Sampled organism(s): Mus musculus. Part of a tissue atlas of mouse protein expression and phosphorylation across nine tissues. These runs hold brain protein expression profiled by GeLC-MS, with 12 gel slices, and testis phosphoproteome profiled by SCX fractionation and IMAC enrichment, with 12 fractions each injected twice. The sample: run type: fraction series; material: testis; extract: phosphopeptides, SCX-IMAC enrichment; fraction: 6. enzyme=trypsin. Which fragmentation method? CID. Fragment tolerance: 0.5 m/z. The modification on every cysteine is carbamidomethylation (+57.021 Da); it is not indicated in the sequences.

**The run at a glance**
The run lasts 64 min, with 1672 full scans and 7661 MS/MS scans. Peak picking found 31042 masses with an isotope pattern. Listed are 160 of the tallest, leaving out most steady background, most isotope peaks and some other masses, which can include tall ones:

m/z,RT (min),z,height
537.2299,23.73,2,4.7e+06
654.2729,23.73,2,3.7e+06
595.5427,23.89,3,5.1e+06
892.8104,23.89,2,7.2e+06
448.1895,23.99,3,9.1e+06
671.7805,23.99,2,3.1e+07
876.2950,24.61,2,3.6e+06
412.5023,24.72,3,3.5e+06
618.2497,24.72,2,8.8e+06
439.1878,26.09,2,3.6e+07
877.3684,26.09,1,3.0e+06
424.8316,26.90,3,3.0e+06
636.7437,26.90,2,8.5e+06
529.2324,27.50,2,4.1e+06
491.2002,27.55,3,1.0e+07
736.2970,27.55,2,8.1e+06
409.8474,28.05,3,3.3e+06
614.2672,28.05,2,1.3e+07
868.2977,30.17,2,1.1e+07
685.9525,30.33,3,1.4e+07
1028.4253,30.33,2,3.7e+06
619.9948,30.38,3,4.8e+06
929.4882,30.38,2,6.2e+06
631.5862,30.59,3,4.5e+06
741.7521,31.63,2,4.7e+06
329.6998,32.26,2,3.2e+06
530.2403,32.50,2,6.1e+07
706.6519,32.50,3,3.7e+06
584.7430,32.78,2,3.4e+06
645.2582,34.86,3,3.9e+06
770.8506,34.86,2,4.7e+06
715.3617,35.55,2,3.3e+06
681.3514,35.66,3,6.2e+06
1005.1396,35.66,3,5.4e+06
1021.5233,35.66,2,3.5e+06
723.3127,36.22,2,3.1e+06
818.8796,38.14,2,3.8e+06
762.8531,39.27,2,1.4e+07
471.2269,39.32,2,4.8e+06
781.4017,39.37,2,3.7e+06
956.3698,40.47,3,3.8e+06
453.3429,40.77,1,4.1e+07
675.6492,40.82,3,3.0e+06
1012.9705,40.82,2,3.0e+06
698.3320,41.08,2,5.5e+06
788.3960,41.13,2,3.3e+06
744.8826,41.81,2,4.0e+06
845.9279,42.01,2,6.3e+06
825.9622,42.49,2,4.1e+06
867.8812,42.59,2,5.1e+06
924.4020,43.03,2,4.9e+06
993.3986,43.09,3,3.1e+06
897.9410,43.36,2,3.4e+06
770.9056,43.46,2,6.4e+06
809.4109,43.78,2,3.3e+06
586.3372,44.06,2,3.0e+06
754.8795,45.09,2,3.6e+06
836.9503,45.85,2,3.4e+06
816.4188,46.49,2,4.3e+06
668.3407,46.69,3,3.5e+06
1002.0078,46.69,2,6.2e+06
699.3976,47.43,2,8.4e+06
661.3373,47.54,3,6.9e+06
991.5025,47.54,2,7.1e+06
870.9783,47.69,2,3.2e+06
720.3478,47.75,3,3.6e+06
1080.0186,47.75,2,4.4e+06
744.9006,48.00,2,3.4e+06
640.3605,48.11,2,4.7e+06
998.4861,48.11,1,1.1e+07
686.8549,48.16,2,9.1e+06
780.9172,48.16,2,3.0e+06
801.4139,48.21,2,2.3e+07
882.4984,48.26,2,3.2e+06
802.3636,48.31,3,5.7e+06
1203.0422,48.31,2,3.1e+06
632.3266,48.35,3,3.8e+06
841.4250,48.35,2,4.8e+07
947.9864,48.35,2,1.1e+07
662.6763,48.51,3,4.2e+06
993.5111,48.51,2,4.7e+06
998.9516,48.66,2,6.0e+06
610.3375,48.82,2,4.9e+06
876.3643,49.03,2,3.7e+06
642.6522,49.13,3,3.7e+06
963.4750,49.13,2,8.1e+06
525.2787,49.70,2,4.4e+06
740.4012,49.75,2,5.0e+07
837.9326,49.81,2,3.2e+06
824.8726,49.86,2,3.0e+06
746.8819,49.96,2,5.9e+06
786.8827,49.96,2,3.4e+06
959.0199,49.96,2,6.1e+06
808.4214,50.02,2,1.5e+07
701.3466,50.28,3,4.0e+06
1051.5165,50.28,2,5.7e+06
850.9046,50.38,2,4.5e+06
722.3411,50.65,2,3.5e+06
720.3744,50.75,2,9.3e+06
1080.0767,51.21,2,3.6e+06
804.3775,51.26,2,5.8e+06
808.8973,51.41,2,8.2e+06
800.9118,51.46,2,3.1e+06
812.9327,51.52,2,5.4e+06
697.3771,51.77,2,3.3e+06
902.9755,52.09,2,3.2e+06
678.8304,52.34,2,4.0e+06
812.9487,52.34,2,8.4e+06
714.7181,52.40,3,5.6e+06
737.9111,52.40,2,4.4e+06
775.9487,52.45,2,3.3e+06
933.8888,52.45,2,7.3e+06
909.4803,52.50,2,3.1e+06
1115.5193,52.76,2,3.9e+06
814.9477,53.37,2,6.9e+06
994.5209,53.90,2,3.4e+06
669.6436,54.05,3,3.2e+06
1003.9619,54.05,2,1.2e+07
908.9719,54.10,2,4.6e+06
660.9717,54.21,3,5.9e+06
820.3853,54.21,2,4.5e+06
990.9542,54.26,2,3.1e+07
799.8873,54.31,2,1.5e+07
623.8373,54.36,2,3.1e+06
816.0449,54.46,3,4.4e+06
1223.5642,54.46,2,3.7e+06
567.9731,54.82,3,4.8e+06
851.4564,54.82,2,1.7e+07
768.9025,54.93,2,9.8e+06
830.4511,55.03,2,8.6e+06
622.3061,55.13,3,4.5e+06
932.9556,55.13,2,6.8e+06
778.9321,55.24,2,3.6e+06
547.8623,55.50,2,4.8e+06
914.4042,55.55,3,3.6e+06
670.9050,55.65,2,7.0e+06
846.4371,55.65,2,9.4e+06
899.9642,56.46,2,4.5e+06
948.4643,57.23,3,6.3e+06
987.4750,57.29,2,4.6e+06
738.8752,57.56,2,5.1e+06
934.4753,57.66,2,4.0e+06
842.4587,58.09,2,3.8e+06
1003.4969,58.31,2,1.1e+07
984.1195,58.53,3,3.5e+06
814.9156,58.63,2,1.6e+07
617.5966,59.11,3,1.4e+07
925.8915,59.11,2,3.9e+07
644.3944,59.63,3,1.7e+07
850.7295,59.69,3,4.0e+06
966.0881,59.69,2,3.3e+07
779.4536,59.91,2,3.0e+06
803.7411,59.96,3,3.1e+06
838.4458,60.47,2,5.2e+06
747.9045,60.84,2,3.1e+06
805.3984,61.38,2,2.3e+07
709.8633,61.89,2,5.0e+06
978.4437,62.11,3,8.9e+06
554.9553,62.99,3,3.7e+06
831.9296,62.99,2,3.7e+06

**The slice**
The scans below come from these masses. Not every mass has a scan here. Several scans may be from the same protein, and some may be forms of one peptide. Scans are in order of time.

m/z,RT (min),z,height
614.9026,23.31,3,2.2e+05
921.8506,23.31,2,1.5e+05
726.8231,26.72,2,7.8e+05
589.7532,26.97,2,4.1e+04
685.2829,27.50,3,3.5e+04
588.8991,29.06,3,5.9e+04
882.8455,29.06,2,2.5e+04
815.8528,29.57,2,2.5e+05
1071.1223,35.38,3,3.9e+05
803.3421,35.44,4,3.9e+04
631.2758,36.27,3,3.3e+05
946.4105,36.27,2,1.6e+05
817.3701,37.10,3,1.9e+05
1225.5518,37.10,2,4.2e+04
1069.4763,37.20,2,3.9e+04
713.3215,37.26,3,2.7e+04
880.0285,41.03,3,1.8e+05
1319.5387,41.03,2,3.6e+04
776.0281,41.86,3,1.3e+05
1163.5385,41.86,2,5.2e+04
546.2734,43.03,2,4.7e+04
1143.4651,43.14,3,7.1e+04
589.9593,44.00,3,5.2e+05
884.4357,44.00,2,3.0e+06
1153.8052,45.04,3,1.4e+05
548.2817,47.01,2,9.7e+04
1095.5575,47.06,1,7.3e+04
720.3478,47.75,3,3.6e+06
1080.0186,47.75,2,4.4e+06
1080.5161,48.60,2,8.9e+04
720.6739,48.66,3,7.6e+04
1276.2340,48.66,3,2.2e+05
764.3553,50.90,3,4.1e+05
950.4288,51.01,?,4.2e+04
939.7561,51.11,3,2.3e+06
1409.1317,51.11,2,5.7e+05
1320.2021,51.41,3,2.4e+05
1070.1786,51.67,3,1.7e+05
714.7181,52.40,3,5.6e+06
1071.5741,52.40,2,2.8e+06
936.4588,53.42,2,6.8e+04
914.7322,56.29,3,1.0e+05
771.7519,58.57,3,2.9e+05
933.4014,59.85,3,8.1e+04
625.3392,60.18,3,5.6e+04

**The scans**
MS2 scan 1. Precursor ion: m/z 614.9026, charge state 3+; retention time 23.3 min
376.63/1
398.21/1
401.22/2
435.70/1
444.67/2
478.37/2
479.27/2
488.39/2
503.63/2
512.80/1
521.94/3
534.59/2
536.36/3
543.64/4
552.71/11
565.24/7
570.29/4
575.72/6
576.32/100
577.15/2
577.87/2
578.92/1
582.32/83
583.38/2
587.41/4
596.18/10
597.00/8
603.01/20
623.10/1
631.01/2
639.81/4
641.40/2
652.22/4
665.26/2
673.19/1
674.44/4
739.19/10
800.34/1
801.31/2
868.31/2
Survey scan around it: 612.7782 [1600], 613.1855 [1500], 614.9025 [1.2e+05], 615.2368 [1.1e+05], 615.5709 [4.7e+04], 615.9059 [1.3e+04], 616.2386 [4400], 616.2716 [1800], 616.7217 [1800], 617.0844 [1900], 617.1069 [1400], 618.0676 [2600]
Explained peaks:
y5 565.24
y6 652.22
y7 739.19
y10^2 521.94
b8 801.31
b9^2 444.67
b11^2 552.71
b12^2 596.18
b13^2 639.81
b11-18^2 543.64
b14-98^2 674.44
precursor-98^3 582.32
Hits:
1. AHS[+79.9663]PAEGASSESSS[+79.9663]PGPK [95%]

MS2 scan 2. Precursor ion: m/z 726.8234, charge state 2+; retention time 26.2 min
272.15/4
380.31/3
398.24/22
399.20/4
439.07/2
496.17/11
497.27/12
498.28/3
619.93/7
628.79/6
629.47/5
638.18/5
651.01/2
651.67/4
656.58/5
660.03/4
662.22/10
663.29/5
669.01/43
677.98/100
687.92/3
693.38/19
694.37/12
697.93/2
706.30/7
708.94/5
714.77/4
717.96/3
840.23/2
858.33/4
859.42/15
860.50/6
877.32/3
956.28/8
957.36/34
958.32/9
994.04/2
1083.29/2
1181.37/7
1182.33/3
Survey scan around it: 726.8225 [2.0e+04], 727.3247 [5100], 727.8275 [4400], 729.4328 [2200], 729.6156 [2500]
Explained peaks:
y2 272.15
y4 497.27
y6 693.38
y8 957.36
b4 496.17
b8 956.28
b10 1181.37
y8-98 859.42
b4-98 398.24
b6-98 662.22
b7-17 840.23
b7-98^2 380.31
b8-98 858.33
precursor-98^2 677.98
precursor-18^2 717.96
b4-98 M+1 399.20
y4 M+1 498.28
b6-98 M+1 663.29
y8 M+1 958.32
b10 M+1 1182.33
Hits:
1. ARST[+79.9663]PS[+79.9663]PVPQPR [65%]
2. ARS[+79.9663]TPS[+79.9663]PVPQPR [20%]
Too few site-determining ions to place the modification firmly.

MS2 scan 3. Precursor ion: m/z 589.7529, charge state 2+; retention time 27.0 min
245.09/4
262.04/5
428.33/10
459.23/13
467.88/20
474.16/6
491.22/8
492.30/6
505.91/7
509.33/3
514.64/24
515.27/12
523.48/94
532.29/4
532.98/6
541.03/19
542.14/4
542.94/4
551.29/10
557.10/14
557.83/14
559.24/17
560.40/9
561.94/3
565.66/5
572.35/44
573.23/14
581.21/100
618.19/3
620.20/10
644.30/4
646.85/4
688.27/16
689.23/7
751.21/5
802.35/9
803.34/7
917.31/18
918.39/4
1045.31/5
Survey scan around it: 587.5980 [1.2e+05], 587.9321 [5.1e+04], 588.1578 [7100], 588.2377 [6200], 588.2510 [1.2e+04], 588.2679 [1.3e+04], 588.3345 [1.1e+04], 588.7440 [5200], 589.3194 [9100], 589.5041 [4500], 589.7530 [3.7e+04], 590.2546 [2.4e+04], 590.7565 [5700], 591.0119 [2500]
Explained peaks:
y2 262.04
y4 491.22
y5 620.20
y6 751.21
b4 428.33
b5 559.24
b6 688.27
b7 802.35
b8 917.31
b8^2 459.23
b9 1045.31
b9^2 523.48
y2-17 245.09
y4-17 474.16
precursor-18^2 581.21
b6 M+1 689.23
b8 M+1 918.39
Hits:
1. KGELMENDQD [99%]

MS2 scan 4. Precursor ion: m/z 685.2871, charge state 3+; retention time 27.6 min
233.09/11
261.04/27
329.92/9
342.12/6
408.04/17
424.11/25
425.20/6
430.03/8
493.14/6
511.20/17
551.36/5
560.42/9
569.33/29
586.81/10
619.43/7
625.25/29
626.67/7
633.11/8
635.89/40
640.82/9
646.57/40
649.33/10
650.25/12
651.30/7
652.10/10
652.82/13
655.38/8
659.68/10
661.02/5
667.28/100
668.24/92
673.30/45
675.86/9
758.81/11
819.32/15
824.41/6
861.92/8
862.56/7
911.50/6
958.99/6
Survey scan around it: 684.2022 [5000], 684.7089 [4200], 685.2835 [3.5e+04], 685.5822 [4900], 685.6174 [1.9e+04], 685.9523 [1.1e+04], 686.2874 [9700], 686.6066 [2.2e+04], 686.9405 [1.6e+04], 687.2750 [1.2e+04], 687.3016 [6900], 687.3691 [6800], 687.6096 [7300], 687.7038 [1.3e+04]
Explained peaks:
y6 650.25
y8 824.41
y9 911.50
y11^2 569.33
y14^2 758.81
y11-18^2 560.42
b7-98 819.32
y12^2 or b11^2 659.68
precursor-98^3 652.82
Hits:
1. SRLT[+79.9663]PTT[+79.9663]PESSSTGTEDK [40%]
2. S[+79.9663]RLTPTT[+79.9663]PESSSTGTEDK [20%]
3. S[+79.9663]RLT[+79.9663]PTTPESSSTGTEDK [10%]
4. SRLT[+79.9663]PT[+79.9663]TPESSSTGTEDK [10%]
Too few site-determining ions to place the modification firmly.

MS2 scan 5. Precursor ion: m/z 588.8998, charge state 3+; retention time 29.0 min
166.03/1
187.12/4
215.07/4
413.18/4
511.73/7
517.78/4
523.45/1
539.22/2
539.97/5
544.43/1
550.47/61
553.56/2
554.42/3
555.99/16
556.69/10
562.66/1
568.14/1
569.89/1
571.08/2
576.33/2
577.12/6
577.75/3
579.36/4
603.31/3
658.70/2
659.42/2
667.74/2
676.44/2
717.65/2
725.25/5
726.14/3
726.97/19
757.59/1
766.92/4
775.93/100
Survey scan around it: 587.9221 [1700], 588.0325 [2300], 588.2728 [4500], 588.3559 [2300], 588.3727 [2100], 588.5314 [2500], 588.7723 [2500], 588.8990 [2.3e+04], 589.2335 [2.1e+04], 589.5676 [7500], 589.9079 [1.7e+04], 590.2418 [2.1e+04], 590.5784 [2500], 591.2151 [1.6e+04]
Explained peaks:
y9^2 603.31
y11^2 725.25
y12^2 775.93
y12^3 517.78
b2 215.07
y10-18^2 658.70
y12-98^2 726.97
y12-18^2 766.92
a2 187.12
precursor-98^3 556.69
Hits:
1. TLTDEVNS[+79.9663]PDS[+79.9663]DRR [99%]

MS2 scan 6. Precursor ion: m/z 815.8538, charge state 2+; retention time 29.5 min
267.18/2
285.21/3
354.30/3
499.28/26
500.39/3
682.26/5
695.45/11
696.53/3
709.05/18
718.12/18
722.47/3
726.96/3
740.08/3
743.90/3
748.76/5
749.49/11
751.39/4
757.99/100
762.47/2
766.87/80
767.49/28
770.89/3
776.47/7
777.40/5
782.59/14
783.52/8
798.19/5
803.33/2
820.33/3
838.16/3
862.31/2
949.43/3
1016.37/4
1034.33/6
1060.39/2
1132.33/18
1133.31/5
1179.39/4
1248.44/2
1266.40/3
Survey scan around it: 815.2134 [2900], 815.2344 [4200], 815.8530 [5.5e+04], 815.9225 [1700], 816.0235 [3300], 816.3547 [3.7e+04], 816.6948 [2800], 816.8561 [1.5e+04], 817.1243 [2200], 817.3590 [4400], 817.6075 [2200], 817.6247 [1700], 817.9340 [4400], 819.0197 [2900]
Explained peaks:
y4 499.28
y6 695.45
y7 782.59
y8 949.43
y10 1179.39
b2 285.21
b5 682.26
b9 1132.33
y9-18 1060.39
y11-98 1248.44
b2-18 267.18
b3-98 354.30
b6-98 751.39
b7-98 838.16
b8-17 1016.37
b9-98 1034.33
precursor-98^2 766.87
y4 M+1 500.39
y6 M+1 696.53
y7 M+1 783.52
b9 M+1 1133.31
Hits:
1. RQS[+79.9663]TES[+79.9663]SPVPLNR [50%]
2. RQS[+79.9663]TESS[+79.9663]PVPLNR [40%]
Too few site-determining ions to place the modification firmly.

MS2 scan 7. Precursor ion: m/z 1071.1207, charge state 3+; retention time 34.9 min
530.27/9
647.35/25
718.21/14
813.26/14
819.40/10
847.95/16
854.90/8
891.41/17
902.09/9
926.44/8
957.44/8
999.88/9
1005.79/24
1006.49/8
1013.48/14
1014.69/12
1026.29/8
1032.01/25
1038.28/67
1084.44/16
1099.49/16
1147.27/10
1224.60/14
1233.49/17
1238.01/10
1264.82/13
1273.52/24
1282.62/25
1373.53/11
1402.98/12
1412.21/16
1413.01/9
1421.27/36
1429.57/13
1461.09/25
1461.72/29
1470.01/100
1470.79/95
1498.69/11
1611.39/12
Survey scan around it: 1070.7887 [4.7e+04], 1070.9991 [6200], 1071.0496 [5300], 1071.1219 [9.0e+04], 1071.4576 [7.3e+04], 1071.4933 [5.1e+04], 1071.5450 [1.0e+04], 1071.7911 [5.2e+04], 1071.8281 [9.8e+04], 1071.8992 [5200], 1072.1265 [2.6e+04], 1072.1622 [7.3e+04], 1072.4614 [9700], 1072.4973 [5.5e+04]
Explained peaks:
y5 647.35
y6 718.21
y7 819.40
y10 1084.44
y16^2 847.95
y21^2 1099.49
b9 926.44
b10 1013.48
b26^2 1282.62
b29^2 1470.01
b15-18 1498.69
b25-18^2 1238.01
b26-18^2 1273.52
b29-98^2 1421.27
b29-18^2 1461.09
b26-98^2 or y11-18 1233.49
precursor-98^3 1038.28
Hits:
1. AAKPCPTEASPPAAS[+79.9663]PSGDSS[+79.9663]PPATAPYDPR picked at isotope +1 [35%]
2. AAKPCPTEAS[+79.9663]PPAASPSGDSS[+79.9663]PPATAPYDPR picked at isotope +1 [25%]
3. AAKPCPTEASPPAAS[+79.9663]PSGDS[+79.9663]SPPATAPYDPR picked at isotope +1 [5%]
4. AAKPCPTEASPPAAS[+79.9663]PS[+79.9663]GDSSPPATAPYDPR picked at isotope +1 [5%]
Too few site-determining ions to place the modification firmly.

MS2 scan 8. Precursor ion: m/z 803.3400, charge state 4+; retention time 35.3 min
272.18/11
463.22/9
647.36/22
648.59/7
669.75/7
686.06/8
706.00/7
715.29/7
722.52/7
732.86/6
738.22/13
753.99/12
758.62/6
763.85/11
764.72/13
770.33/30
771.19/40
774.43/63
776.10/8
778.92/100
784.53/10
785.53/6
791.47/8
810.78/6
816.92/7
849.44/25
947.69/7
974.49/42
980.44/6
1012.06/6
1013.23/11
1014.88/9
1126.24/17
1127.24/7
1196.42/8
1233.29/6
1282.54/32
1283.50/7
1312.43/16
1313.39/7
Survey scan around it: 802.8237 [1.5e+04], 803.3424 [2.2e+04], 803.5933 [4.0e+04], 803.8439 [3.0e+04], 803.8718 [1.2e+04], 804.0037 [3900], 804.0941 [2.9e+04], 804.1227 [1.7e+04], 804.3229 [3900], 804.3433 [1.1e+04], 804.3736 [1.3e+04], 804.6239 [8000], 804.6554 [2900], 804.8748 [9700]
Explained peaks:
y2 272.18
y5 647.36
y12^2 669.75
b14^2 715.29
b20^2 980.44
b24^2 1196.42
b26^2 1282.54
b16-98^2 758.62
b21-98^2 1014.88
precursor-98^4 778.92
Hits:
1. AAKPCPTEAS[+79.9663]PPAASPSGDSS[+79.9663]PPATAPYDPR [40%]
2. AAKPCPTEASPPAAS[+79.9663]PSGDSS[+79.9663]PPATAPYDPR [20%]
Too few site-determining ions to place the modification firmly.

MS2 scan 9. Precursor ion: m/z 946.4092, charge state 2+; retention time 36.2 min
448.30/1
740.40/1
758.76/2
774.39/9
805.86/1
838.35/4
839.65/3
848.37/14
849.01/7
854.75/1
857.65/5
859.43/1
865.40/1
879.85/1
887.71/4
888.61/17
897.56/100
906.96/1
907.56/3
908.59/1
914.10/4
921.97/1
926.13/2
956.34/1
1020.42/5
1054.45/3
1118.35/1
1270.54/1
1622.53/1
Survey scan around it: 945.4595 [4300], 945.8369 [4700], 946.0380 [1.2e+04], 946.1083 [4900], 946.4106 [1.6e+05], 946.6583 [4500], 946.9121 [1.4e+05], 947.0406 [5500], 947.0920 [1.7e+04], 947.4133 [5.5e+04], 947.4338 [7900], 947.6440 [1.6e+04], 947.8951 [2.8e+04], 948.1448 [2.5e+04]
Explained peaks:
y3 448.30
y6 774.39
y8 1054.45
b7 838.35
b7-98 740.40
b8-98 907.56
b9-98 1020.42
precursor-98^2 897.56
b8-98 M+1 908.59
Hits:
1. LRGQS[+79.9663]TDS[+79.9663]LPQTICR [90%]
2. LRGQST[+79.9663]DS[+79.9663]LPQTICR [10%]
Too few site-determining ions to place the modification firmly.

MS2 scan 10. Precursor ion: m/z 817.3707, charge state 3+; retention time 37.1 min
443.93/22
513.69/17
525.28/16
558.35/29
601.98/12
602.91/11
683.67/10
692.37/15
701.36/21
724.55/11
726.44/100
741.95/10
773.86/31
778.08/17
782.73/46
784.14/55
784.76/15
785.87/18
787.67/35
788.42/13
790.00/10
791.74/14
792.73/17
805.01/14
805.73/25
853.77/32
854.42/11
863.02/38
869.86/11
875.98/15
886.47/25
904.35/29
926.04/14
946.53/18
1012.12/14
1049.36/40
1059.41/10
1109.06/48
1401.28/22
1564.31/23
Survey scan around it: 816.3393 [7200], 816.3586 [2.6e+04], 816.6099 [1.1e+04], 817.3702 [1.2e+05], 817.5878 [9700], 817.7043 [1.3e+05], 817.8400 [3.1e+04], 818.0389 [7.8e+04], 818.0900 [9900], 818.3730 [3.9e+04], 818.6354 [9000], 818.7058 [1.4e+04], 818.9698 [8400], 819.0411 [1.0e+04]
Explained peaks:
y5 558.35
y7 726.44
y8 886.47
y8^2 443.93
y9 1049.36
y9^2 525.28
y17^2 875.98
y18^2 904.35
b15^2 701.36
b16^2 782.73
b17^2 863.02
b21^2 1059.41
b22^2 1109.06
b15-18^2 692.37
b16-18^2 773.86
b17-18^2 853.77
Hits:
1. LLDGDEGPNTGGM[+15.9949]GAYCPAPQVSK [90%]

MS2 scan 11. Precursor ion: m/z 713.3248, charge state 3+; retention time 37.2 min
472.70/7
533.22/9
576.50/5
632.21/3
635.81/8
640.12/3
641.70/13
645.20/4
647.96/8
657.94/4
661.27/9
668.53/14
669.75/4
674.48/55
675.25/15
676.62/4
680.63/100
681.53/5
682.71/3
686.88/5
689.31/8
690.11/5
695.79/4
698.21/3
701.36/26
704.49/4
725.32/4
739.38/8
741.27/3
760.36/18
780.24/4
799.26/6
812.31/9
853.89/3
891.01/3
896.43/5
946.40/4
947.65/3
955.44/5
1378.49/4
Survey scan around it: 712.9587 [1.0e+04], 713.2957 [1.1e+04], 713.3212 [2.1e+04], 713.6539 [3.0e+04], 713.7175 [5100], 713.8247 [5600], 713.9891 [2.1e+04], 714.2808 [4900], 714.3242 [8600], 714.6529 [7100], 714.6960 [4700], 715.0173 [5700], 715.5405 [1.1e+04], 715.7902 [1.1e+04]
Explained peaks:
y5 533.22
y6 661.27
y7 760.36
y19^2 891.01
y20^2 955.44
b15 1378.49
b16^2 739.38
b19^2 896.43
y20-18^2 946.40
b15-18^2 680.63
Hits:
1. DLEGDGASSSSSATIVQDADGR [90%]

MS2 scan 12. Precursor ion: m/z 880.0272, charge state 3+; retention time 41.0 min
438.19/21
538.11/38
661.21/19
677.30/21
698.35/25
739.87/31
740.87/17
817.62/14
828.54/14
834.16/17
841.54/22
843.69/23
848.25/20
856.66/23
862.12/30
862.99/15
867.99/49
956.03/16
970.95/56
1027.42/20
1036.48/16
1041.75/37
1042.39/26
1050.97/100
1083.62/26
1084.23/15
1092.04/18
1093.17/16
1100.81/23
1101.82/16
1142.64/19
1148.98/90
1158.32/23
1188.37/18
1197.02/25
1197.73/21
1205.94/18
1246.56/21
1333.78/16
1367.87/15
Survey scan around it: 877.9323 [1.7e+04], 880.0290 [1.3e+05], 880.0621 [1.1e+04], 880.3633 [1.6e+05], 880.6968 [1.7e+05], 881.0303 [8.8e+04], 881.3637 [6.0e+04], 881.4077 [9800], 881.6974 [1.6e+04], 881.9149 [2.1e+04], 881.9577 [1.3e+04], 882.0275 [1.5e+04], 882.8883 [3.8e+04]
Explained peaks:
y9 1158.32
y10^2 661.21
y13^2 834.16
y16^2 970.95
y17^2 1050.97
y18^2 1100.81
y19^2 1148.98
y20^2 1205.94
b5 538.11
b6 698.35
b15^2 841.54
b18^2 1036.48
b21^2 1246.56
y17-18^2 1041.75
y20-18^2 1197.02
b18-18^2 1027.42
Hits:
1. NLNPVCGTDMNTYSNECTLCM[+15.9949]K [90%]

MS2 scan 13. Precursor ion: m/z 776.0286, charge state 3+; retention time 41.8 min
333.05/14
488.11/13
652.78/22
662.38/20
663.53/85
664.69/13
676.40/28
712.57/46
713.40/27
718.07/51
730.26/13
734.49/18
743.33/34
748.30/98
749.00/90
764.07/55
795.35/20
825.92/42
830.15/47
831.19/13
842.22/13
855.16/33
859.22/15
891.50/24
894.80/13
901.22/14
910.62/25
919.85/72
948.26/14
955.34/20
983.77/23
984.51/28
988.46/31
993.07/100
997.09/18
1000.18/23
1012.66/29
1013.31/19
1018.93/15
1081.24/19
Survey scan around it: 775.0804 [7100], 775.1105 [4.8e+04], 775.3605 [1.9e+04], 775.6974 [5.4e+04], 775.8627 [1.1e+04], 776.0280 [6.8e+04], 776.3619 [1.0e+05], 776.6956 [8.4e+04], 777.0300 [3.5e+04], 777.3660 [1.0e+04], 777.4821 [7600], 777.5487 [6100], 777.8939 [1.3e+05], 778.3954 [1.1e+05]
Explained peaks:
y3 333.05
y7 676.40
y10 891.50
y15^2 734.49
y19^2 993.07
b6 730.26
b12^2 718.07
b15^2 825.92
b19-18^2 988.46
Hits:
1. EIVPYQECPDFGSGAGQSASVK [90%]

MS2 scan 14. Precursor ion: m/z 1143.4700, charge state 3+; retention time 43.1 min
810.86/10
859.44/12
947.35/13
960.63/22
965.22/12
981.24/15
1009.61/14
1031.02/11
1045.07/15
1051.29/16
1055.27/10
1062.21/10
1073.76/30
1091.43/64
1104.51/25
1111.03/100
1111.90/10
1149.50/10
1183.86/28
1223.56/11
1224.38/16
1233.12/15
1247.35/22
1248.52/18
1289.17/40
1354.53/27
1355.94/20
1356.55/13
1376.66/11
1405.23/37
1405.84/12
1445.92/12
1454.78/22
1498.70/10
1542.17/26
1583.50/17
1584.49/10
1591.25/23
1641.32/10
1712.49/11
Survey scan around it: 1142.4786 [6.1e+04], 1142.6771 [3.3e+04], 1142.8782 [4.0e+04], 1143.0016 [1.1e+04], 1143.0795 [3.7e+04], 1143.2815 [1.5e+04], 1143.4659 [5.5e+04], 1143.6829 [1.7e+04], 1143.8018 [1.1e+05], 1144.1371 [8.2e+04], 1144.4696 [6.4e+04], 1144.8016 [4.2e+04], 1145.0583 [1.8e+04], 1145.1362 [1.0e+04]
Explained peaks:
y9 1051.29
y11 1247.35
y17^2 981.24
y18^2 1009.61
y19^2 1045.07
y20^2 1073.76
y24^2 1289.17
y25^2 1354.53
y26^2 1405.23
y27^2 1454.78
y30^2 1591.25
b9 965.22
b16 1583.50
b21^2 1091.43
b24^2 1233.12
y11-98 1149.50
y26-98^2 1355.94
y29-98^2 1498.70
y30-98^2 1542.17
b9-18 or y8-17 947.35
b27^2 or y27-98^2 1405.84
precursor-98^3 1111.03
y11 M+1 1248.52
b16 M+1 1584.49
Hits:
1. SCSGEVTMLCSAGAGDKPEEDPVSSEES[+79.9663]TGFK [35%]
2. SCSGEVTMLCSAGAGDKPEEDPVSS[+79.9663]EESTGFK [30%]
3. SCSGEVTMLCSAGAGDKPEEDPVS[+79.9663]SEESTGFK [15%]
4. SCSGEVTMLCSAGAGDKPEEDPVSSEEST[+79.9663]GFK [15%]
Too few site-determining ions to place the modification firmly.

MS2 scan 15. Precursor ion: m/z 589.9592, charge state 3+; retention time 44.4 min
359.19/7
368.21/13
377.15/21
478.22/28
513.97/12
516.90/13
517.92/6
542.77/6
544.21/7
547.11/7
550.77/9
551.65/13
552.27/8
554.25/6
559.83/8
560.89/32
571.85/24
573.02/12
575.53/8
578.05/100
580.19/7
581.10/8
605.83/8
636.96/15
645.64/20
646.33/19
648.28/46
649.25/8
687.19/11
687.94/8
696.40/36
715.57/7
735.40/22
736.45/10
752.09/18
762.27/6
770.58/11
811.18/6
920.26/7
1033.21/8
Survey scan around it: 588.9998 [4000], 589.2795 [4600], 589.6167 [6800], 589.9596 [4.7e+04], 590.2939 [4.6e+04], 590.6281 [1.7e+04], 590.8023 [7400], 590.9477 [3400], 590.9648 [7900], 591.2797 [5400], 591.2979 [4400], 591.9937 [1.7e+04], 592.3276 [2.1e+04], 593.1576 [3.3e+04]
Explained peaks:
y3 377.15
y4 478.22
y6 648.28
y7 735.40
y14^2 770.58
b8 920.26
b10^2 560.89
b12^2 645.64
b13^2 696.40
b10-18^2 551.65
b11-18^2 580.19
b12-18^2 636.96
b14-18^2 752.09
y6 M+1 649.25
y7 M+1 736.45
Hits:
1. EVFTEQADLSGITETK [99%]

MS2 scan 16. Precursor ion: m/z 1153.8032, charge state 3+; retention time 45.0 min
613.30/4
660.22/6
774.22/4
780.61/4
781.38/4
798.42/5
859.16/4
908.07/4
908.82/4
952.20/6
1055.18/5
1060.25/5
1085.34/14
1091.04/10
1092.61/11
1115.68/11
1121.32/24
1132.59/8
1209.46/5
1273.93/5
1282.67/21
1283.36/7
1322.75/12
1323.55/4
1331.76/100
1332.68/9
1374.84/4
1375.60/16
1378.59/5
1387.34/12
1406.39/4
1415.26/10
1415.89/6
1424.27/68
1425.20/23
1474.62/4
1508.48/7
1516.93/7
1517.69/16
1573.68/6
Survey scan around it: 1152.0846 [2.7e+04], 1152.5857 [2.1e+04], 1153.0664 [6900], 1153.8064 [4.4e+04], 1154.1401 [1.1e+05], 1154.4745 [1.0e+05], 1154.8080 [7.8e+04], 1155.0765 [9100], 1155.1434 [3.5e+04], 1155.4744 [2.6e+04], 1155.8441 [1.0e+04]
Explained peaks:
y17^2 952.20
y23^2 1331.76
y25^2 1424.27
y29^3 1092.61
b6 613.30
b8 798.42
b29^2 1573.68
y21-18^2 1209.46
y22-18^2 1273.93
y24-17^2 1387.34
y25-18^2 1415.26
b8-17 781.38
y23-98^2 or y22^2 1282.67
precursor-98^3 1121.32
Hits:
1. IALESVGQPEEQM[+15.9949]ESGNCSGGDDDWTHLSS[+79.9663]K [35%]
2. IALESVGQPEEQM[+15.9949]ESGNCSGGDDDWTHLS[+79.9663]SK [20%]
3. IALESVGQPEEQM[+15.9949]ESGNCS[+79.9663]GGDDDWTHLSSK [10%]
4. IALESVGQPEEQM[+15.9949]ESGNCSGGDDDWT[+79.9663]HLSSK [10%]
Too few site-determining ions to place the modification firmly.

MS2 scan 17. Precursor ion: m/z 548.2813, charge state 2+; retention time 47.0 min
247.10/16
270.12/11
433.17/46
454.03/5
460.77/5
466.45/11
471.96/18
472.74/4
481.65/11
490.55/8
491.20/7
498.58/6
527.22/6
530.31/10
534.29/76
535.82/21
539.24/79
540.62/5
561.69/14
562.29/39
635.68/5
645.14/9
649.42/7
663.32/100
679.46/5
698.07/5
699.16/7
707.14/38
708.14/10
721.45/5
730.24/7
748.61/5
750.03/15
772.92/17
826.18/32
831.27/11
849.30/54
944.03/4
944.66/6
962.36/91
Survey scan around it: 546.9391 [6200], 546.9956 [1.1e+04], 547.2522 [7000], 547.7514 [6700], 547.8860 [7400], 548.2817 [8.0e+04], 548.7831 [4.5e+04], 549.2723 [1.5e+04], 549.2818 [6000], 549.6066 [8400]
Explained peaks:
y2 247.10
y5 534.29
y7 826.18
b3 270.12
b5 562.29
b8 849.30
b9 962.36
b8-18 831.27
y4 or b4 433.17
b6-18 or y6-18 645.14
y6 or b6 663.32
precursor-18^2 539.24
Hits:
1. GLVYETSVLD [99%]

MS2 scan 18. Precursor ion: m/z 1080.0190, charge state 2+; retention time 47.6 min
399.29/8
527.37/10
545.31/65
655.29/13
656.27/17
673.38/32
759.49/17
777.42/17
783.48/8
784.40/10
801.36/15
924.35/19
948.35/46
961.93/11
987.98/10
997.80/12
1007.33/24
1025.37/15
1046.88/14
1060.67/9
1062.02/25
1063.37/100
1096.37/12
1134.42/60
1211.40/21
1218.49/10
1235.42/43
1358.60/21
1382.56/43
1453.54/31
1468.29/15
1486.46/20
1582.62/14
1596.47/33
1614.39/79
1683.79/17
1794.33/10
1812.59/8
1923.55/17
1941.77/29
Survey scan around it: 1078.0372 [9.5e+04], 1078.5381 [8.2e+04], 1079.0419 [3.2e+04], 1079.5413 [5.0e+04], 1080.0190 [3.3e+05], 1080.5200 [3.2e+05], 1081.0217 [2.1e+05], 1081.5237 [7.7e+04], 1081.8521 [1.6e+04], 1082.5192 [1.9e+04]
Explained peaks:
y5 545.31
y6 673.38
y7 801.36
y8 948.35
y9 1063.37
y10 1134.42
y11 1235.42
y12 1382.56
y13 1453.54
y14 1582.62
y15 1683.79
y17^2 987.98
b7 777.42
b8 924.35
b9 1025.37
b10 1096.37
b11 1211.40
b12 1358.60
b13 1486.46
b14 1614.39
b16 1812.59
b17 1941.77
y6-18 655.29
y6-17 656.27
y7-17 784.40
y11-17 1218.49
b9-18 1007.33
b14-18 1596.47
Hits:
1. ALYQTEAFTADFQQPTEAK [99%]

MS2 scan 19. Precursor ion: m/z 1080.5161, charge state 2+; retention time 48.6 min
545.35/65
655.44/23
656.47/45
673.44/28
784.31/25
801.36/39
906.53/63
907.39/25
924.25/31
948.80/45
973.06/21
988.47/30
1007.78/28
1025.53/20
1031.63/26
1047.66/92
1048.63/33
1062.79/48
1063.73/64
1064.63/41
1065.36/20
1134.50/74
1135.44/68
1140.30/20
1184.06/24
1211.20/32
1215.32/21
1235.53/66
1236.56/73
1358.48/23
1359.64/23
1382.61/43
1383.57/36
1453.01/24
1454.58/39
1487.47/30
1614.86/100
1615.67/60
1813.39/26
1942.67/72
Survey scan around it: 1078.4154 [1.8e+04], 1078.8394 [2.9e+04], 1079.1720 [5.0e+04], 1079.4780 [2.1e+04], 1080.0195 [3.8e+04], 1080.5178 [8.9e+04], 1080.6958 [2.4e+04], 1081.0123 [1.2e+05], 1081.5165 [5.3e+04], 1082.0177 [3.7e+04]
Explained peaks:
y5 545.35
y6 673.44
y7 801.36
y9 1063.73
y10 1134.50
y11 1235.53
y12 1382.61
b8 924.25
b9 1025.53
b12 1358.48
b14 1614.86
y6-18 655.44
y7-17 784.31
y16^2 or b8-18 906.53
y9 M+1 1064.63
b12 M+1 1359.64
y12 M+1 1383.57
b14 M+1 1615.67
Hits:
1. ALYQTEAFTADFQQPTEAK picked at isotope +1 [80%]

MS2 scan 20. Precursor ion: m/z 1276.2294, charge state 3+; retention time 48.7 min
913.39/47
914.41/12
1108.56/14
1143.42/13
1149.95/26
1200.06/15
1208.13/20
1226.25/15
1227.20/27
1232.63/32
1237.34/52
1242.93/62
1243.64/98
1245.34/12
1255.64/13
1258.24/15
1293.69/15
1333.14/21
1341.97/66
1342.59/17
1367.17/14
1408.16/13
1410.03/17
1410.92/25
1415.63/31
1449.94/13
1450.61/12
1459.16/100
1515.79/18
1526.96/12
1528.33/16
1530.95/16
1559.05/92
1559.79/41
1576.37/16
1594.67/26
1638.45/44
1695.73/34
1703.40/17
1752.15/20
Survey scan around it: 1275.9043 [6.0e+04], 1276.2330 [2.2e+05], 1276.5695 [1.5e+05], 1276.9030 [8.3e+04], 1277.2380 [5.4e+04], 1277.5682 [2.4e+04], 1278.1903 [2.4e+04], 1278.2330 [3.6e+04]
Explained peaks:
y9 913.39
y23^2 1149.95
y25^2 1242.93
y27^2 1341.97
y28^2 1415.63
y29^2 1459.16
y30^2 1515.79
y31^2 1559.05
y33^2 1638.45
y34^2 1695.73
y35^2 1752.15
b11 1245.34
b12 1342.59
b24^2 1237.34
b36^3 1232.63
y13-98 1255.64
y27-18^2 1333.14
y29-98^2 1410.03
y35-98^2 1703.40
b31-98^2 1528.33
y15 or y32^2 1594.67
precursor-98^3 1243.64
y9 M+1 914.41
Hits:
1. YCIN[+0.9840]SASLSFTPADSSEAEGSGIKESGS[+79.9663]PAAADRAEL [40%]
2. YCINSASLSFTPADSSEAEGSGIKESGS[+79.9663]PAAADRAEL picked at isotope +1 [15%]
3. YCINSASLSFTPADSSEAEGS[+79.9663]GIKESGSPAAADRAEL picked at isotope +1 [5%]
4. YCINSASLSFTPADSS[+79.9663]EAEGSGIKESGSPAAADRAEL picked at isotope +1 [5%]

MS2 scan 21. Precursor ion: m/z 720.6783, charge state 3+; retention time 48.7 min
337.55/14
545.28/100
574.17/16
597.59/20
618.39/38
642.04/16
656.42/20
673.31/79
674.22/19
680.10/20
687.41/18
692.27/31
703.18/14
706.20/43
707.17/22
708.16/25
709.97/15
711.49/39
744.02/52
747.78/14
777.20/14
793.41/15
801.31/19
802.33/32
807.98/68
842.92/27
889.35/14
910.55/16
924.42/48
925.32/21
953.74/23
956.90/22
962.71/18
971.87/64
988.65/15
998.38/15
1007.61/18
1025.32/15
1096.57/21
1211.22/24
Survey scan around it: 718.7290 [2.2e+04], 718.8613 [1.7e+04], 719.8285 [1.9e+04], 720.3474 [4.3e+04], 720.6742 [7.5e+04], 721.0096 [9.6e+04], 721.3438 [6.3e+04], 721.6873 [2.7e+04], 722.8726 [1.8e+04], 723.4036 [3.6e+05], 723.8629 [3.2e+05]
Explained peaks:
y5 545.28
y6 673.31
y7 802.33
y12^2 692.27
y15^2 842.92
y17^2 988.65
b6 706.20
b7 777.20
b8 924.42
b9 1025.32
b10 1096.57
b12^2 680.10
b13^2 744.02
b17^2 971.87
b18^2 1007.61
b18-18^2 998.38
y6 M+1 674.22
b6 M+1 707.17
b8 M+1 925.32
Hits:
1. ALYQTEAFTADFQ[+0.9840]QPTEAK [40%]
2. ALYQTEAFTADFQQ[+0.9840]PTEAK [40%]
3. ALYQTEAFTADFQQPTEAK picked at isotope +1 [15%]

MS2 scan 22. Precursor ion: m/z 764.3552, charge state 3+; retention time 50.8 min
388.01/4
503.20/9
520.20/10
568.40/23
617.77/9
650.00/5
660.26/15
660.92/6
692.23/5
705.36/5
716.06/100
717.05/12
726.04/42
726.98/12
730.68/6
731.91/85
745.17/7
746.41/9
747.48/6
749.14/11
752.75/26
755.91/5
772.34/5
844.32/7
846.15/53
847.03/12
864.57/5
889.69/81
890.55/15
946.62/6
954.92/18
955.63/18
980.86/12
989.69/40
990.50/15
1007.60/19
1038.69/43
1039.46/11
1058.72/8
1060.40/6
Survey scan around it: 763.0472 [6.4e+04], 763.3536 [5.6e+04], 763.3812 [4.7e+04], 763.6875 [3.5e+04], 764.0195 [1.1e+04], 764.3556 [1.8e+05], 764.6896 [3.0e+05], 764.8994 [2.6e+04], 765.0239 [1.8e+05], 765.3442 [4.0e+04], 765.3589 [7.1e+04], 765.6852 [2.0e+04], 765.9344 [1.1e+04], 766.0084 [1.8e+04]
Explained peaks:
y7 749.14
y9 1007.60
y10^2 568.40
y11^2 617.77
y13^2 716.06
y15^2 846.15
y16^2 889.69
y17^2 954.92
y18^2 1038.69
y18-98^2 989.69
b5-98 503.20
b7-17 844.32
b10-98 1058.72
y6-18 or y18-98^3 660.26
precursor-98^3 731.91
Hits:
1. TNS[+79.9663]MSFLPVVKEEAEESSVK [80%]
2. T[+79.9663]NSMSFLPVVKEEAEESSVK [15%]
3. TNSMS[+79.9663]FLPVVKEEAEESSVK [5%]
Too few site-determining ions to place the modification firmly.

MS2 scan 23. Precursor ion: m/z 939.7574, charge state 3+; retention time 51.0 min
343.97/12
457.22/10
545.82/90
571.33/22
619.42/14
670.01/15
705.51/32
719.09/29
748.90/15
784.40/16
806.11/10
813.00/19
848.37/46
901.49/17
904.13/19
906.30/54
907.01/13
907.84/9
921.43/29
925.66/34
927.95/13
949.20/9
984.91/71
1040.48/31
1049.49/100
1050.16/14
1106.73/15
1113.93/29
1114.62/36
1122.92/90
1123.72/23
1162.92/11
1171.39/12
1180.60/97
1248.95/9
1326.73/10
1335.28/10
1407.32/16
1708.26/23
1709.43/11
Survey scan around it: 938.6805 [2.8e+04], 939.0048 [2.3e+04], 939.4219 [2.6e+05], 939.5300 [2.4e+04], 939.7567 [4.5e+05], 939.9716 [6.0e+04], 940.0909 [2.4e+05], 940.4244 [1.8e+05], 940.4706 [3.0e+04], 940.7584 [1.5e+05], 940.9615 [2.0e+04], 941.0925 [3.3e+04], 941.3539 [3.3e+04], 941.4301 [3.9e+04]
Explained peaks:
y9^2 545.82
y10^2 619.42
y11^2 670.01
y13^2 748.90
y14^2 784.40
y15^2 813.00
y16^2 848.37
y17^2 906.30
y19^2 984.91
y20^2 1049.49
y22^2 1180.60
y18-18^2 925.66
y20-18^2 1040.48
b18-18^2 904.13
b24-18^2 1248.95
y21^2 or b21^2 1122.92
Hits:
1. [+43.0058]-ADDLDFETGDAGASATFPMQCSALRK [35%]

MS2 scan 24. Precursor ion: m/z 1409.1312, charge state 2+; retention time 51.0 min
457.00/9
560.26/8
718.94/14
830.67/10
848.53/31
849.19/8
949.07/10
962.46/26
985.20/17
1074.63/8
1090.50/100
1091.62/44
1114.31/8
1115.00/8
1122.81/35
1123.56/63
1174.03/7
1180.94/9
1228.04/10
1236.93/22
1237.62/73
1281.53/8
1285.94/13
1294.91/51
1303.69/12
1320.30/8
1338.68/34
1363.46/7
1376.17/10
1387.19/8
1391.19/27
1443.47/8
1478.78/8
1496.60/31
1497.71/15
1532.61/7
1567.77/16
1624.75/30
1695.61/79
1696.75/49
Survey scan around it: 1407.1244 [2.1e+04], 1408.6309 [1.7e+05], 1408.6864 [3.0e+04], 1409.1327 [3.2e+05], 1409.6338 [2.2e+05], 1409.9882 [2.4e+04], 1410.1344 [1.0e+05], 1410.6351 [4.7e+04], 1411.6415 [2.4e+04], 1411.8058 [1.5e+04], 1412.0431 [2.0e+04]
Explained peaks:
y9 1090.50
y10 1237.62
y11 1338.68
y13 1496.60
y14 1567.77
y15 1624.75
y16 1695.61
y16^2 848.53
y19^2 985.20
y21^2 1122.81
y22^2 1180.94
y23^2 1236.93
y24^2 1294.91
b7 849.19
y13-18 1478.78
y23-18^2 1228.04
y9 M+1 1091.62
y13 M+1 1497.71
y16 M+1 1696.75
Hits:
1. [+43.0058]-ADDLDFETGDAGASATFPMQCSALRK [35%]

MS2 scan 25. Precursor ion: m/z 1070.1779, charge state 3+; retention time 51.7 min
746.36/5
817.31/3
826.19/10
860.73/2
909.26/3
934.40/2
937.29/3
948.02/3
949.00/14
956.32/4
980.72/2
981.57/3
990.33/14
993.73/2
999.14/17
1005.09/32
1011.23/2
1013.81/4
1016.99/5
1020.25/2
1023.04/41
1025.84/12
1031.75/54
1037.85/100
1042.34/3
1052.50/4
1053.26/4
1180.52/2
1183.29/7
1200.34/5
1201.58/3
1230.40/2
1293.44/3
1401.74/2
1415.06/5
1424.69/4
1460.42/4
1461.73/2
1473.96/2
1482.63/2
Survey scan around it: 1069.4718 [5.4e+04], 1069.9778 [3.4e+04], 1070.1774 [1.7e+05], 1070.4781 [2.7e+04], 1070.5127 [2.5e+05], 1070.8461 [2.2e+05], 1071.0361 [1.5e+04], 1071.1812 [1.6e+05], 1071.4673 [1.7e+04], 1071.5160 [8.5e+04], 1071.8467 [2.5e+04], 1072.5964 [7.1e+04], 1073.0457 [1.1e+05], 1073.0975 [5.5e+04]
Explained peaks:
y7 746.36
y9 990.33
y13 1424.69
y15^2 826.19
y16^2 909.26
b17^2 1005.09
b11-98 1180.52
b27-98^2 1482.63
precursor-98^3 1037.85
Hits:
1. VALDVLNERTS[+79.9663]LS[+79.9663]PESHPIEDGITLSQK [55%]
2. VALDVLNERT[+79.9663]SLS[+79.9663]PESHPIEDGITLSQK [30%]
Too few site-determining ions to place the modification firmly.

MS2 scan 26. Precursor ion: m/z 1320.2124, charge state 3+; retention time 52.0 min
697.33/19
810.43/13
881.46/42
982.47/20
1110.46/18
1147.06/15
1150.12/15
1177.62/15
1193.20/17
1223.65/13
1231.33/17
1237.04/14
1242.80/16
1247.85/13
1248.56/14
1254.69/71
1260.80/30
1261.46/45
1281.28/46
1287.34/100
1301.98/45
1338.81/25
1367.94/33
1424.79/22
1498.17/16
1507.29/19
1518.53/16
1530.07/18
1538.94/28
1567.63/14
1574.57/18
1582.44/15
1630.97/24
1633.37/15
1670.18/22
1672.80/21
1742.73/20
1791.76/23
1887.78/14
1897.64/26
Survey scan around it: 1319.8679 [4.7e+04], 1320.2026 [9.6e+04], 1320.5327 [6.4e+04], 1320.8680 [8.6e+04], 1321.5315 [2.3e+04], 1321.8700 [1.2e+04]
Explained peaks:
y6 697.33
y7 810.43
y8 881.46
y9 982.47
y10 1110.46
y11 1223.65
y12 1338.81
b20^2 1260.80
b22^2 1367.94
b23^2 1424.79
b25^2 1538.94
b26^2 1574.57
b27^2 1630.97
b30^2 1791.76
b25-18^2 1530.07
b27-98^2 1582.44
b28-18^2 1672.80
b30-98^2 1742.73
b32-17^2 or b32-18^2 1897.64
precursor-98^3 1287.34
Hits:
1. KGELM[+15.9949]ENDQDAMEYS[+79.9663]S[+79.9663]EEEEVDLQTALTGYQTK picked at isotope +1 [40%]
2. KGELMENDQDAM[+15.9949]EYS[+79.9663]S[+79.9663]EEEEVDLQTALTGYQTK picked at isotope +1 [35%]
3. KGELM[+15.9949]ENDQDAMEY[+79.9663]S[+79.9663]SEEEEVDLQTALTGYQTK picked at isotope +1 [5%]
4. KGELM[+15.9949]ENDQDAMEY[+79.9663]SS[+79.9663]EEEEVDLQTALTGYQTK picked at isotope +1 [5%]
Too few site-determining ions to place the modification firmly.

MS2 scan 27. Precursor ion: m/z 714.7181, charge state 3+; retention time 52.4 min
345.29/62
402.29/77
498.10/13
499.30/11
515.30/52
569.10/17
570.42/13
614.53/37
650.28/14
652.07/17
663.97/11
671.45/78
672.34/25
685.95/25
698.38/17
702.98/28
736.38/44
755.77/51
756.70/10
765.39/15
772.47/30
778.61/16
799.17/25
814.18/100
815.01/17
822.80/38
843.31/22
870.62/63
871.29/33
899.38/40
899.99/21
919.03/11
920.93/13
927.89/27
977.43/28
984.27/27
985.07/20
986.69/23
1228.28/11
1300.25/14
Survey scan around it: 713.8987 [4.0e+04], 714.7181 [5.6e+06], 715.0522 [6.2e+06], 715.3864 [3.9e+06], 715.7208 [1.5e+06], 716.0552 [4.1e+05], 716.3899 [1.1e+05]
Explained peaks:
y3 345.29
y4 402.29
y5 515.30
y6 614.53
y7 671.45
y8 772.47
y18^2 822.80
y21^2 986.69
b7 698.38
b14^2 650.28
b15^2 685.95
b16^2 736.38
b19^2 871.29
b20^2 899.38
b21^2 927.89
y17-18^2 778.61
b12-18^2 570.42
b21-18^2 919.03
b18^2 or y18-18^2 814.18
Hits:
1. AVLDVAETGTEAAAATGVIGGIR [99%]

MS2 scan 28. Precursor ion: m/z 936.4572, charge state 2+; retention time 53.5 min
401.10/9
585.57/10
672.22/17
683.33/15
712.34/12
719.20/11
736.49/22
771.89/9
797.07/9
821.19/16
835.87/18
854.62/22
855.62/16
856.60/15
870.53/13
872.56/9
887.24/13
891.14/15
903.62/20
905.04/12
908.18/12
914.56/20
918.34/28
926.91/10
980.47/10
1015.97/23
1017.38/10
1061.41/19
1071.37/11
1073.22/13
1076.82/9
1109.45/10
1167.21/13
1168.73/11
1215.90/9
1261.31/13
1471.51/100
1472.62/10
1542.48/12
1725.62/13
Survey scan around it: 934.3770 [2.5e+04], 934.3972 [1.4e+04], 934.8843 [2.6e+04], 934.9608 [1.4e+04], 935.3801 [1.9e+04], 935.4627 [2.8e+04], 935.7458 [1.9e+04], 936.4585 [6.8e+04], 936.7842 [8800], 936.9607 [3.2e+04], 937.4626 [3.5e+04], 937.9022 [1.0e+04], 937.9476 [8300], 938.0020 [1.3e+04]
Explained peaks:
y5 672.22
y8 1061.41
y10 1261.31
y12 1471.51
y12^2 736.49
y13 1542.48
y13^2 771.89
y14^2 821.19
b4 401.10
b10 1071.37
b15 1725.62
y12 M+1 1472.62
Hits:
1. TEVAPISIEMESFYQK [99%]

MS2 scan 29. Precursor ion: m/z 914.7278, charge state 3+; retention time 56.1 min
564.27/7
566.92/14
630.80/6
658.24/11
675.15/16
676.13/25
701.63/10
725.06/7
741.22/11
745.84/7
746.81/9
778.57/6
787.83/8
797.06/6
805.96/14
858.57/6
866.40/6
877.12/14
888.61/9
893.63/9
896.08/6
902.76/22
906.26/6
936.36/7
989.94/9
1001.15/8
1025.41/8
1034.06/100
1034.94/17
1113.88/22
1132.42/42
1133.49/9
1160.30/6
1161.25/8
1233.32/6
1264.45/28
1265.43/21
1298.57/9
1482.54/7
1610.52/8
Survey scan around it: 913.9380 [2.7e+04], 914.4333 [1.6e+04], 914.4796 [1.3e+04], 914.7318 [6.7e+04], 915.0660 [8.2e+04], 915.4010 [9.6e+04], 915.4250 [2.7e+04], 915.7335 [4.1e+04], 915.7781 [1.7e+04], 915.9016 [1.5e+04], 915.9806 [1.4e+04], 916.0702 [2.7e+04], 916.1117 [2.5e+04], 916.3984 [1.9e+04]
Explained peaks:
y7 741.22
y10 1132.42
y10^2 566.92
y11^2 630.80
y13^2 725.06
y16^2 877.12
y19^2 1034.06
y20^2 1113.88
b5 676.13
b13 1482.54
b14 1610.52
b14^2 805.96
b17^2 1001.15
b23^2 1298.57
b20^2 or y21-18^2 1161.25
y10 M+1 1133.49
Hits:
1. LCQ[+0.9840]LCPGCGCSSTQPFFGYVGAFK [85%]

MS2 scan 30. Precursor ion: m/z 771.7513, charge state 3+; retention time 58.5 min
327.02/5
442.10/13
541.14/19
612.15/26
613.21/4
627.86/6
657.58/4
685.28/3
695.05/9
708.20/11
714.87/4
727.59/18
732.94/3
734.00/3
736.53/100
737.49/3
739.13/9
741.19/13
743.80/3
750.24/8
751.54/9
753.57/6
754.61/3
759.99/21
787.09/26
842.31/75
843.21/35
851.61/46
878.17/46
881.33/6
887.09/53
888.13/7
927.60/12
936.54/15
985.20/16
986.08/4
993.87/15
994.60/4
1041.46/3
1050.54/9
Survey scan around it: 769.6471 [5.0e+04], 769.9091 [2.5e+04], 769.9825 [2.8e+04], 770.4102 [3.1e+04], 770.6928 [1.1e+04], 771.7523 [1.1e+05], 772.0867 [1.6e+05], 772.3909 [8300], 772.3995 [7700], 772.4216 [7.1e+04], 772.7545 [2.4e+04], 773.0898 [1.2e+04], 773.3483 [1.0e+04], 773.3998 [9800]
Explained peaks:
y15^2 708.20
y16^2 736.53
y17^2 787.09
y18^2 851.61
y19^2 887.09
y20^2 936.54
y21^2 993.87
y22^2 1050.54
b3 327.02
b4 442.10
b5 541.14
b6 612.15
b7 741.19
b8 842.31
y20-18^2 927.60
y22-18^2 1041.46
b9-18 881.33
b6 M+1 613.21
b8 M+1 843.21
Hits:
1. [+43.0058]-AVLDVAETGTEAAAATGVIGGIRK [40%]

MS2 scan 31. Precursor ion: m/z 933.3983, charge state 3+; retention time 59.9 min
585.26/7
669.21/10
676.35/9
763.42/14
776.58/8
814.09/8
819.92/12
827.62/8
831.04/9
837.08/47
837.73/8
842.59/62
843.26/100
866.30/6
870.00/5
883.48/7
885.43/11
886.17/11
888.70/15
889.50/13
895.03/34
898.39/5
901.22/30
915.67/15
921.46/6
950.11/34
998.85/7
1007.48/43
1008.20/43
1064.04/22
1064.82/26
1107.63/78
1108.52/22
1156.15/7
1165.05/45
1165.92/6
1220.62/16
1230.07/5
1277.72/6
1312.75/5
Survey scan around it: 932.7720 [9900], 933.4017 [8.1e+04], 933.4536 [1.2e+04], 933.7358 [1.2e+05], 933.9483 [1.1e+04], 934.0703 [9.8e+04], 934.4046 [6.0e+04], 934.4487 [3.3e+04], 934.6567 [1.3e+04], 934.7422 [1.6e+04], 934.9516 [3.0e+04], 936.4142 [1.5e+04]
Explained peaks:
y10^2 676.35
y12^2 776.58
y14^2 885.43
y15^2 950.11
y16^2 1007.48
y17^2 1064.04
y18^2 1107.63
y19^2 1165.05
y20^3 819.92
b5 585.26
b22^2 1312.75
y7-18 883.48
y19-18^2 1156.15
Hits:
1. SS[+79.9663]SQDSLDESMEAYWTELENIKR [45%]
2. S[+79.9663]SSQDSLDESMEAYWTELENIKR [25%]
3. SSS[+79.9663]QDSLDESMEAYWTELENIKR [20%]
Too few site-determining ions to place the modification firmly.

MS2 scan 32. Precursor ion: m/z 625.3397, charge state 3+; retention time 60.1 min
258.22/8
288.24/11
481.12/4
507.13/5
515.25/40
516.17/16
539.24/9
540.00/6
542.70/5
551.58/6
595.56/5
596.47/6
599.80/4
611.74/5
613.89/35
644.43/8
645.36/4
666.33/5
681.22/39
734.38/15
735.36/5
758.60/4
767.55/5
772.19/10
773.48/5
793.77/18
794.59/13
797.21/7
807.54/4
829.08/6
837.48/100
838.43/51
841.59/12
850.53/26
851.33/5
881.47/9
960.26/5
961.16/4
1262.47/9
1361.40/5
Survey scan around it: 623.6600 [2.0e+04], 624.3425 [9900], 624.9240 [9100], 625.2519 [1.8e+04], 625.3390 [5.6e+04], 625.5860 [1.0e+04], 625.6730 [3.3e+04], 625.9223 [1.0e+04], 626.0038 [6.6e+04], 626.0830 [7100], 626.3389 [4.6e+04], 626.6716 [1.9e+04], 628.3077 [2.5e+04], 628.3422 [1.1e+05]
Explained peaks:
y2 288.24
y4 515.25
y4^2 258.22
y5 644.43
y6 772.19
y9^2 539.24
b7 797.21
b8 960.26
b10^2 551.58
b14^2 793.77
b15^2 850.53
y14-18^2 807.54
b6-18 666.33
b9-18^2 507.13
b10-18^2 542.70
b15-18^2 841.59
Hits:
1. ELVNEVIYAAQENLIR [99%]

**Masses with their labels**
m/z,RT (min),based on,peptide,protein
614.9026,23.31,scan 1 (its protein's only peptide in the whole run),AHS[+79.9663]PAEGASSESSS[+79.9663]PGPK,Flcn (rests on one peptide)
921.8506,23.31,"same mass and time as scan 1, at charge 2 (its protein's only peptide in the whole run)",AHS[+79.9663]PAEGASSESSS[+79.9663]PGPK,Flcn (rests on one peptide)
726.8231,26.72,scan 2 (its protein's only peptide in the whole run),ARST[+79.9663]PS[+79.9663]PVPQPR (site uncertain),Dot1l (rests on one peptide)
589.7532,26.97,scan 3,KGELMENDQD,Ddx46
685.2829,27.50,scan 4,SRLT[+79.9663]PTT[+79.9663]PESSSTGTEDK (only a guess),"Sqstm1, if the peptide is right"
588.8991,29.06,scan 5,TLTDEVNS[+79.9663]PDS[+79.9663]DRR,Smarcc2
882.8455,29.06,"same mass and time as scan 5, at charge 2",TLTDEVNS[+79.9663]PDS[+79.9663]DRR,Smarcc2
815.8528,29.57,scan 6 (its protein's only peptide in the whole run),RQS[+79.9663]TES[+79.9663]SPVPLNR (site uncertain),Baz1a (rests on one peptide)
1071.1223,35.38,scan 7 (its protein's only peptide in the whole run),AAKPCPTEASPPAAS[+79.9663]PSGDSS[+79.9663]PPATAPYDPR picked at isotope +1 (only a guess),"Zc3h4, if the peptide is right (rests on one peptide)"
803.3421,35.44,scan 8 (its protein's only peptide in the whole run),AAKPCPTEAS[+79.9663]PPAASPSGDSS[+79.9663]PPATAPYDPR (only a guess),"Zc3h4, if the peptide is right (rests on one peptide)"
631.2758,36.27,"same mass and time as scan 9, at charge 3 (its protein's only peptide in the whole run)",LRGQS[+79.9663]TDS[+79.9663]LPQTICR (site uncertain),Frmd6 (rests on one peptide)
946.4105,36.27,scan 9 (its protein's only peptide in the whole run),LRGQS[+79.9663]TDS[+79.9663]LPQTICR (site uncertain),Frmd6 (rests on one peptide)
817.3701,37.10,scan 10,LLDGDEGPNTGGM[+15.9949]GAYCPAPQVSK,Gart
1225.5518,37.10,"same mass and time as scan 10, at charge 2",LLDGDEGPNTGGM[+15.9949]GAYCPAPQVSK,Gart
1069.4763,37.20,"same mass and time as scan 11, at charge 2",DLEGDGASSSSSATIVQDADGR,Syne2
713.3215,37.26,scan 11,DLEGDGASSSSSATIVQDADGR,Syne2
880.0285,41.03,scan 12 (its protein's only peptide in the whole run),NLNPVCGTDMNTYSNECTLCM[+15.9949]K,Spink2 (rests on one peptide)
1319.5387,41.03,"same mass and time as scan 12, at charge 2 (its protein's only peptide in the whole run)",NLNPVCGTDMNTYSNECTLCM[+15.9949]K,Spink2 (rests on one peptide)
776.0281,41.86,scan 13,EIVPYQECPDFGSGAGQSASVK,Crybg3
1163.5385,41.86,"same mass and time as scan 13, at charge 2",EIVPYQECPDFGSGAGQSASVK,Crybg3
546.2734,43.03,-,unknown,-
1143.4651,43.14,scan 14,SCSGEVTMLCSAGAGDKPEEDPVSSEES[+79.9663]TGFK (site uncertain),Pwwp3a
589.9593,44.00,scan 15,EVFTEQADLSGITETK,Serpina3k
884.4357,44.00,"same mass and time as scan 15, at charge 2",EVFTEQADLSGITETK,Serpina3k
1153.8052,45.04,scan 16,IALESVGQPEEQM[+15.9949]ESGNCSGGDDDWTHLSS[+79.9663]K (only a guess),"Sqstm1, if the peptide is right"
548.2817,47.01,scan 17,GLVYETSVLD,Cs
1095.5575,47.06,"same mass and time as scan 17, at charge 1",GLVYETSVLD,Cs
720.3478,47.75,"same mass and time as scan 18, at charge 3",ALYQTEAFTADFQQPTEAK,Serpina3k
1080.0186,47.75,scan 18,ALYQTEAFTADFQQPTEAK,Serpina3k
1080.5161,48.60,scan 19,ALYQTEAFTADFQQPTEAK picked at isotope +1 (uncertain),"Serpina3k, if the peptide is right"
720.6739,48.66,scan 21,ALYQTEAFTADFQ[+0.9840]QPTEAK (modification uncertain),Serpina3k
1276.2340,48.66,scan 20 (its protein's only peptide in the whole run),YCIN[+0.9840]SASLSFTPADSSEAEGSGIKESGS[+79.9663]PAAADRAEL (only a guess),"Msrb3, if the peptide is right (rests on one peptide)"
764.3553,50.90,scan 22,TNS[+79.9663]MSFLPVVKEEAEESSVK (site uncertain),Syne2
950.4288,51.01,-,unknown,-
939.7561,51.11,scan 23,[+43.0058]-ADDLDFETGDAGASATFPMQCSALRK (only a guess),"Eif5a, if the peptide is right"
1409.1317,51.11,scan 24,[+43.0058]-ADDLDFETGDAGASATFPMQCSALRK (only a guess),"Eif5a, if the peptide is right"
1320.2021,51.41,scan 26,KGELM[+15.9949]ENDQDAMEYS[+79.9663]S[+79.9663]EEEEVDLQTALTGYQTK picked at isotope +1 (site uncertain),Ddx46
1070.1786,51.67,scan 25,VALDVLNERTS[+79.9663]LS[+79.9663]PESHPIEDGITLSQK (site uncertain),Pwwp3a
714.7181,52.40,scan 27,AVLDVAETGTEAAAATGVIGGIR,Serpina3k
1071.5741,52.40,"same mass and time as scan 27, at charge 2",AVLDVAETGTEAAAATGVIGGIR,Serpina3k
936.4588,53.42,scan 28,TEVAPISIEMESFYQK,Crybg3
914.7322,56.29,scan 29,LCQ[+0.9840]LCPGCGCSSTQPFFGYVGAFK,Tf
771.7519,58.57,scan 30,[+43.0058]-AVLDVAETGTEAAAATGVIGGIRK (only a guess),"Serpina3k, if the peptide is right"
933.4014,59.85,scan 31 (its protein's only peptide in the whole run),SS[+79.9663]SQDSLDESMEAYWTELENIKR (site uncertain),Arhgap18 (rests on one peptide)
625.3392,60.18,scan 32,ELVNEVIYAAQENLIR,Crybg3

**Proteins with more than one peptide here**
- Scans 3 and 26: 2 peptides of Probable ATP-dependent RNA helicase DDX46 (Ddx46, Q569Z5). These scans cover residues 281-313 of its 1032 residues.
- Scans 11 and 22: 2 peptides of Nesprin-2 (Syne2, Q6ZWQ0). These scans cover residues 4094-4113 and 4137-4158 of its 6874 residues.
- Scans 13, 28 and 32: 3 peptides of Beta-gamma crystallin domain containing 3 (Crybg3, A0A338P6N4). These scans cover residues 1287-1302, 1379-1400 and 1638-1653 of its 2952 residues.
- Scans 14 and 25: 2 peptides of PWWP domain-containing DNA repair factor 3A (Pwwp3a, Q6DID5). These scans cover residues 93-120 and 322-353 of its 682 residues.
- Scans 15, 18, 21 and 27: 3 peptides of Serine protease inhibitor A3K (Serpina3k, P07759). These scans cover residues 158-176, 335-350 and 361-383 of its 418 residues. Scans 19 and 30 may belong here too.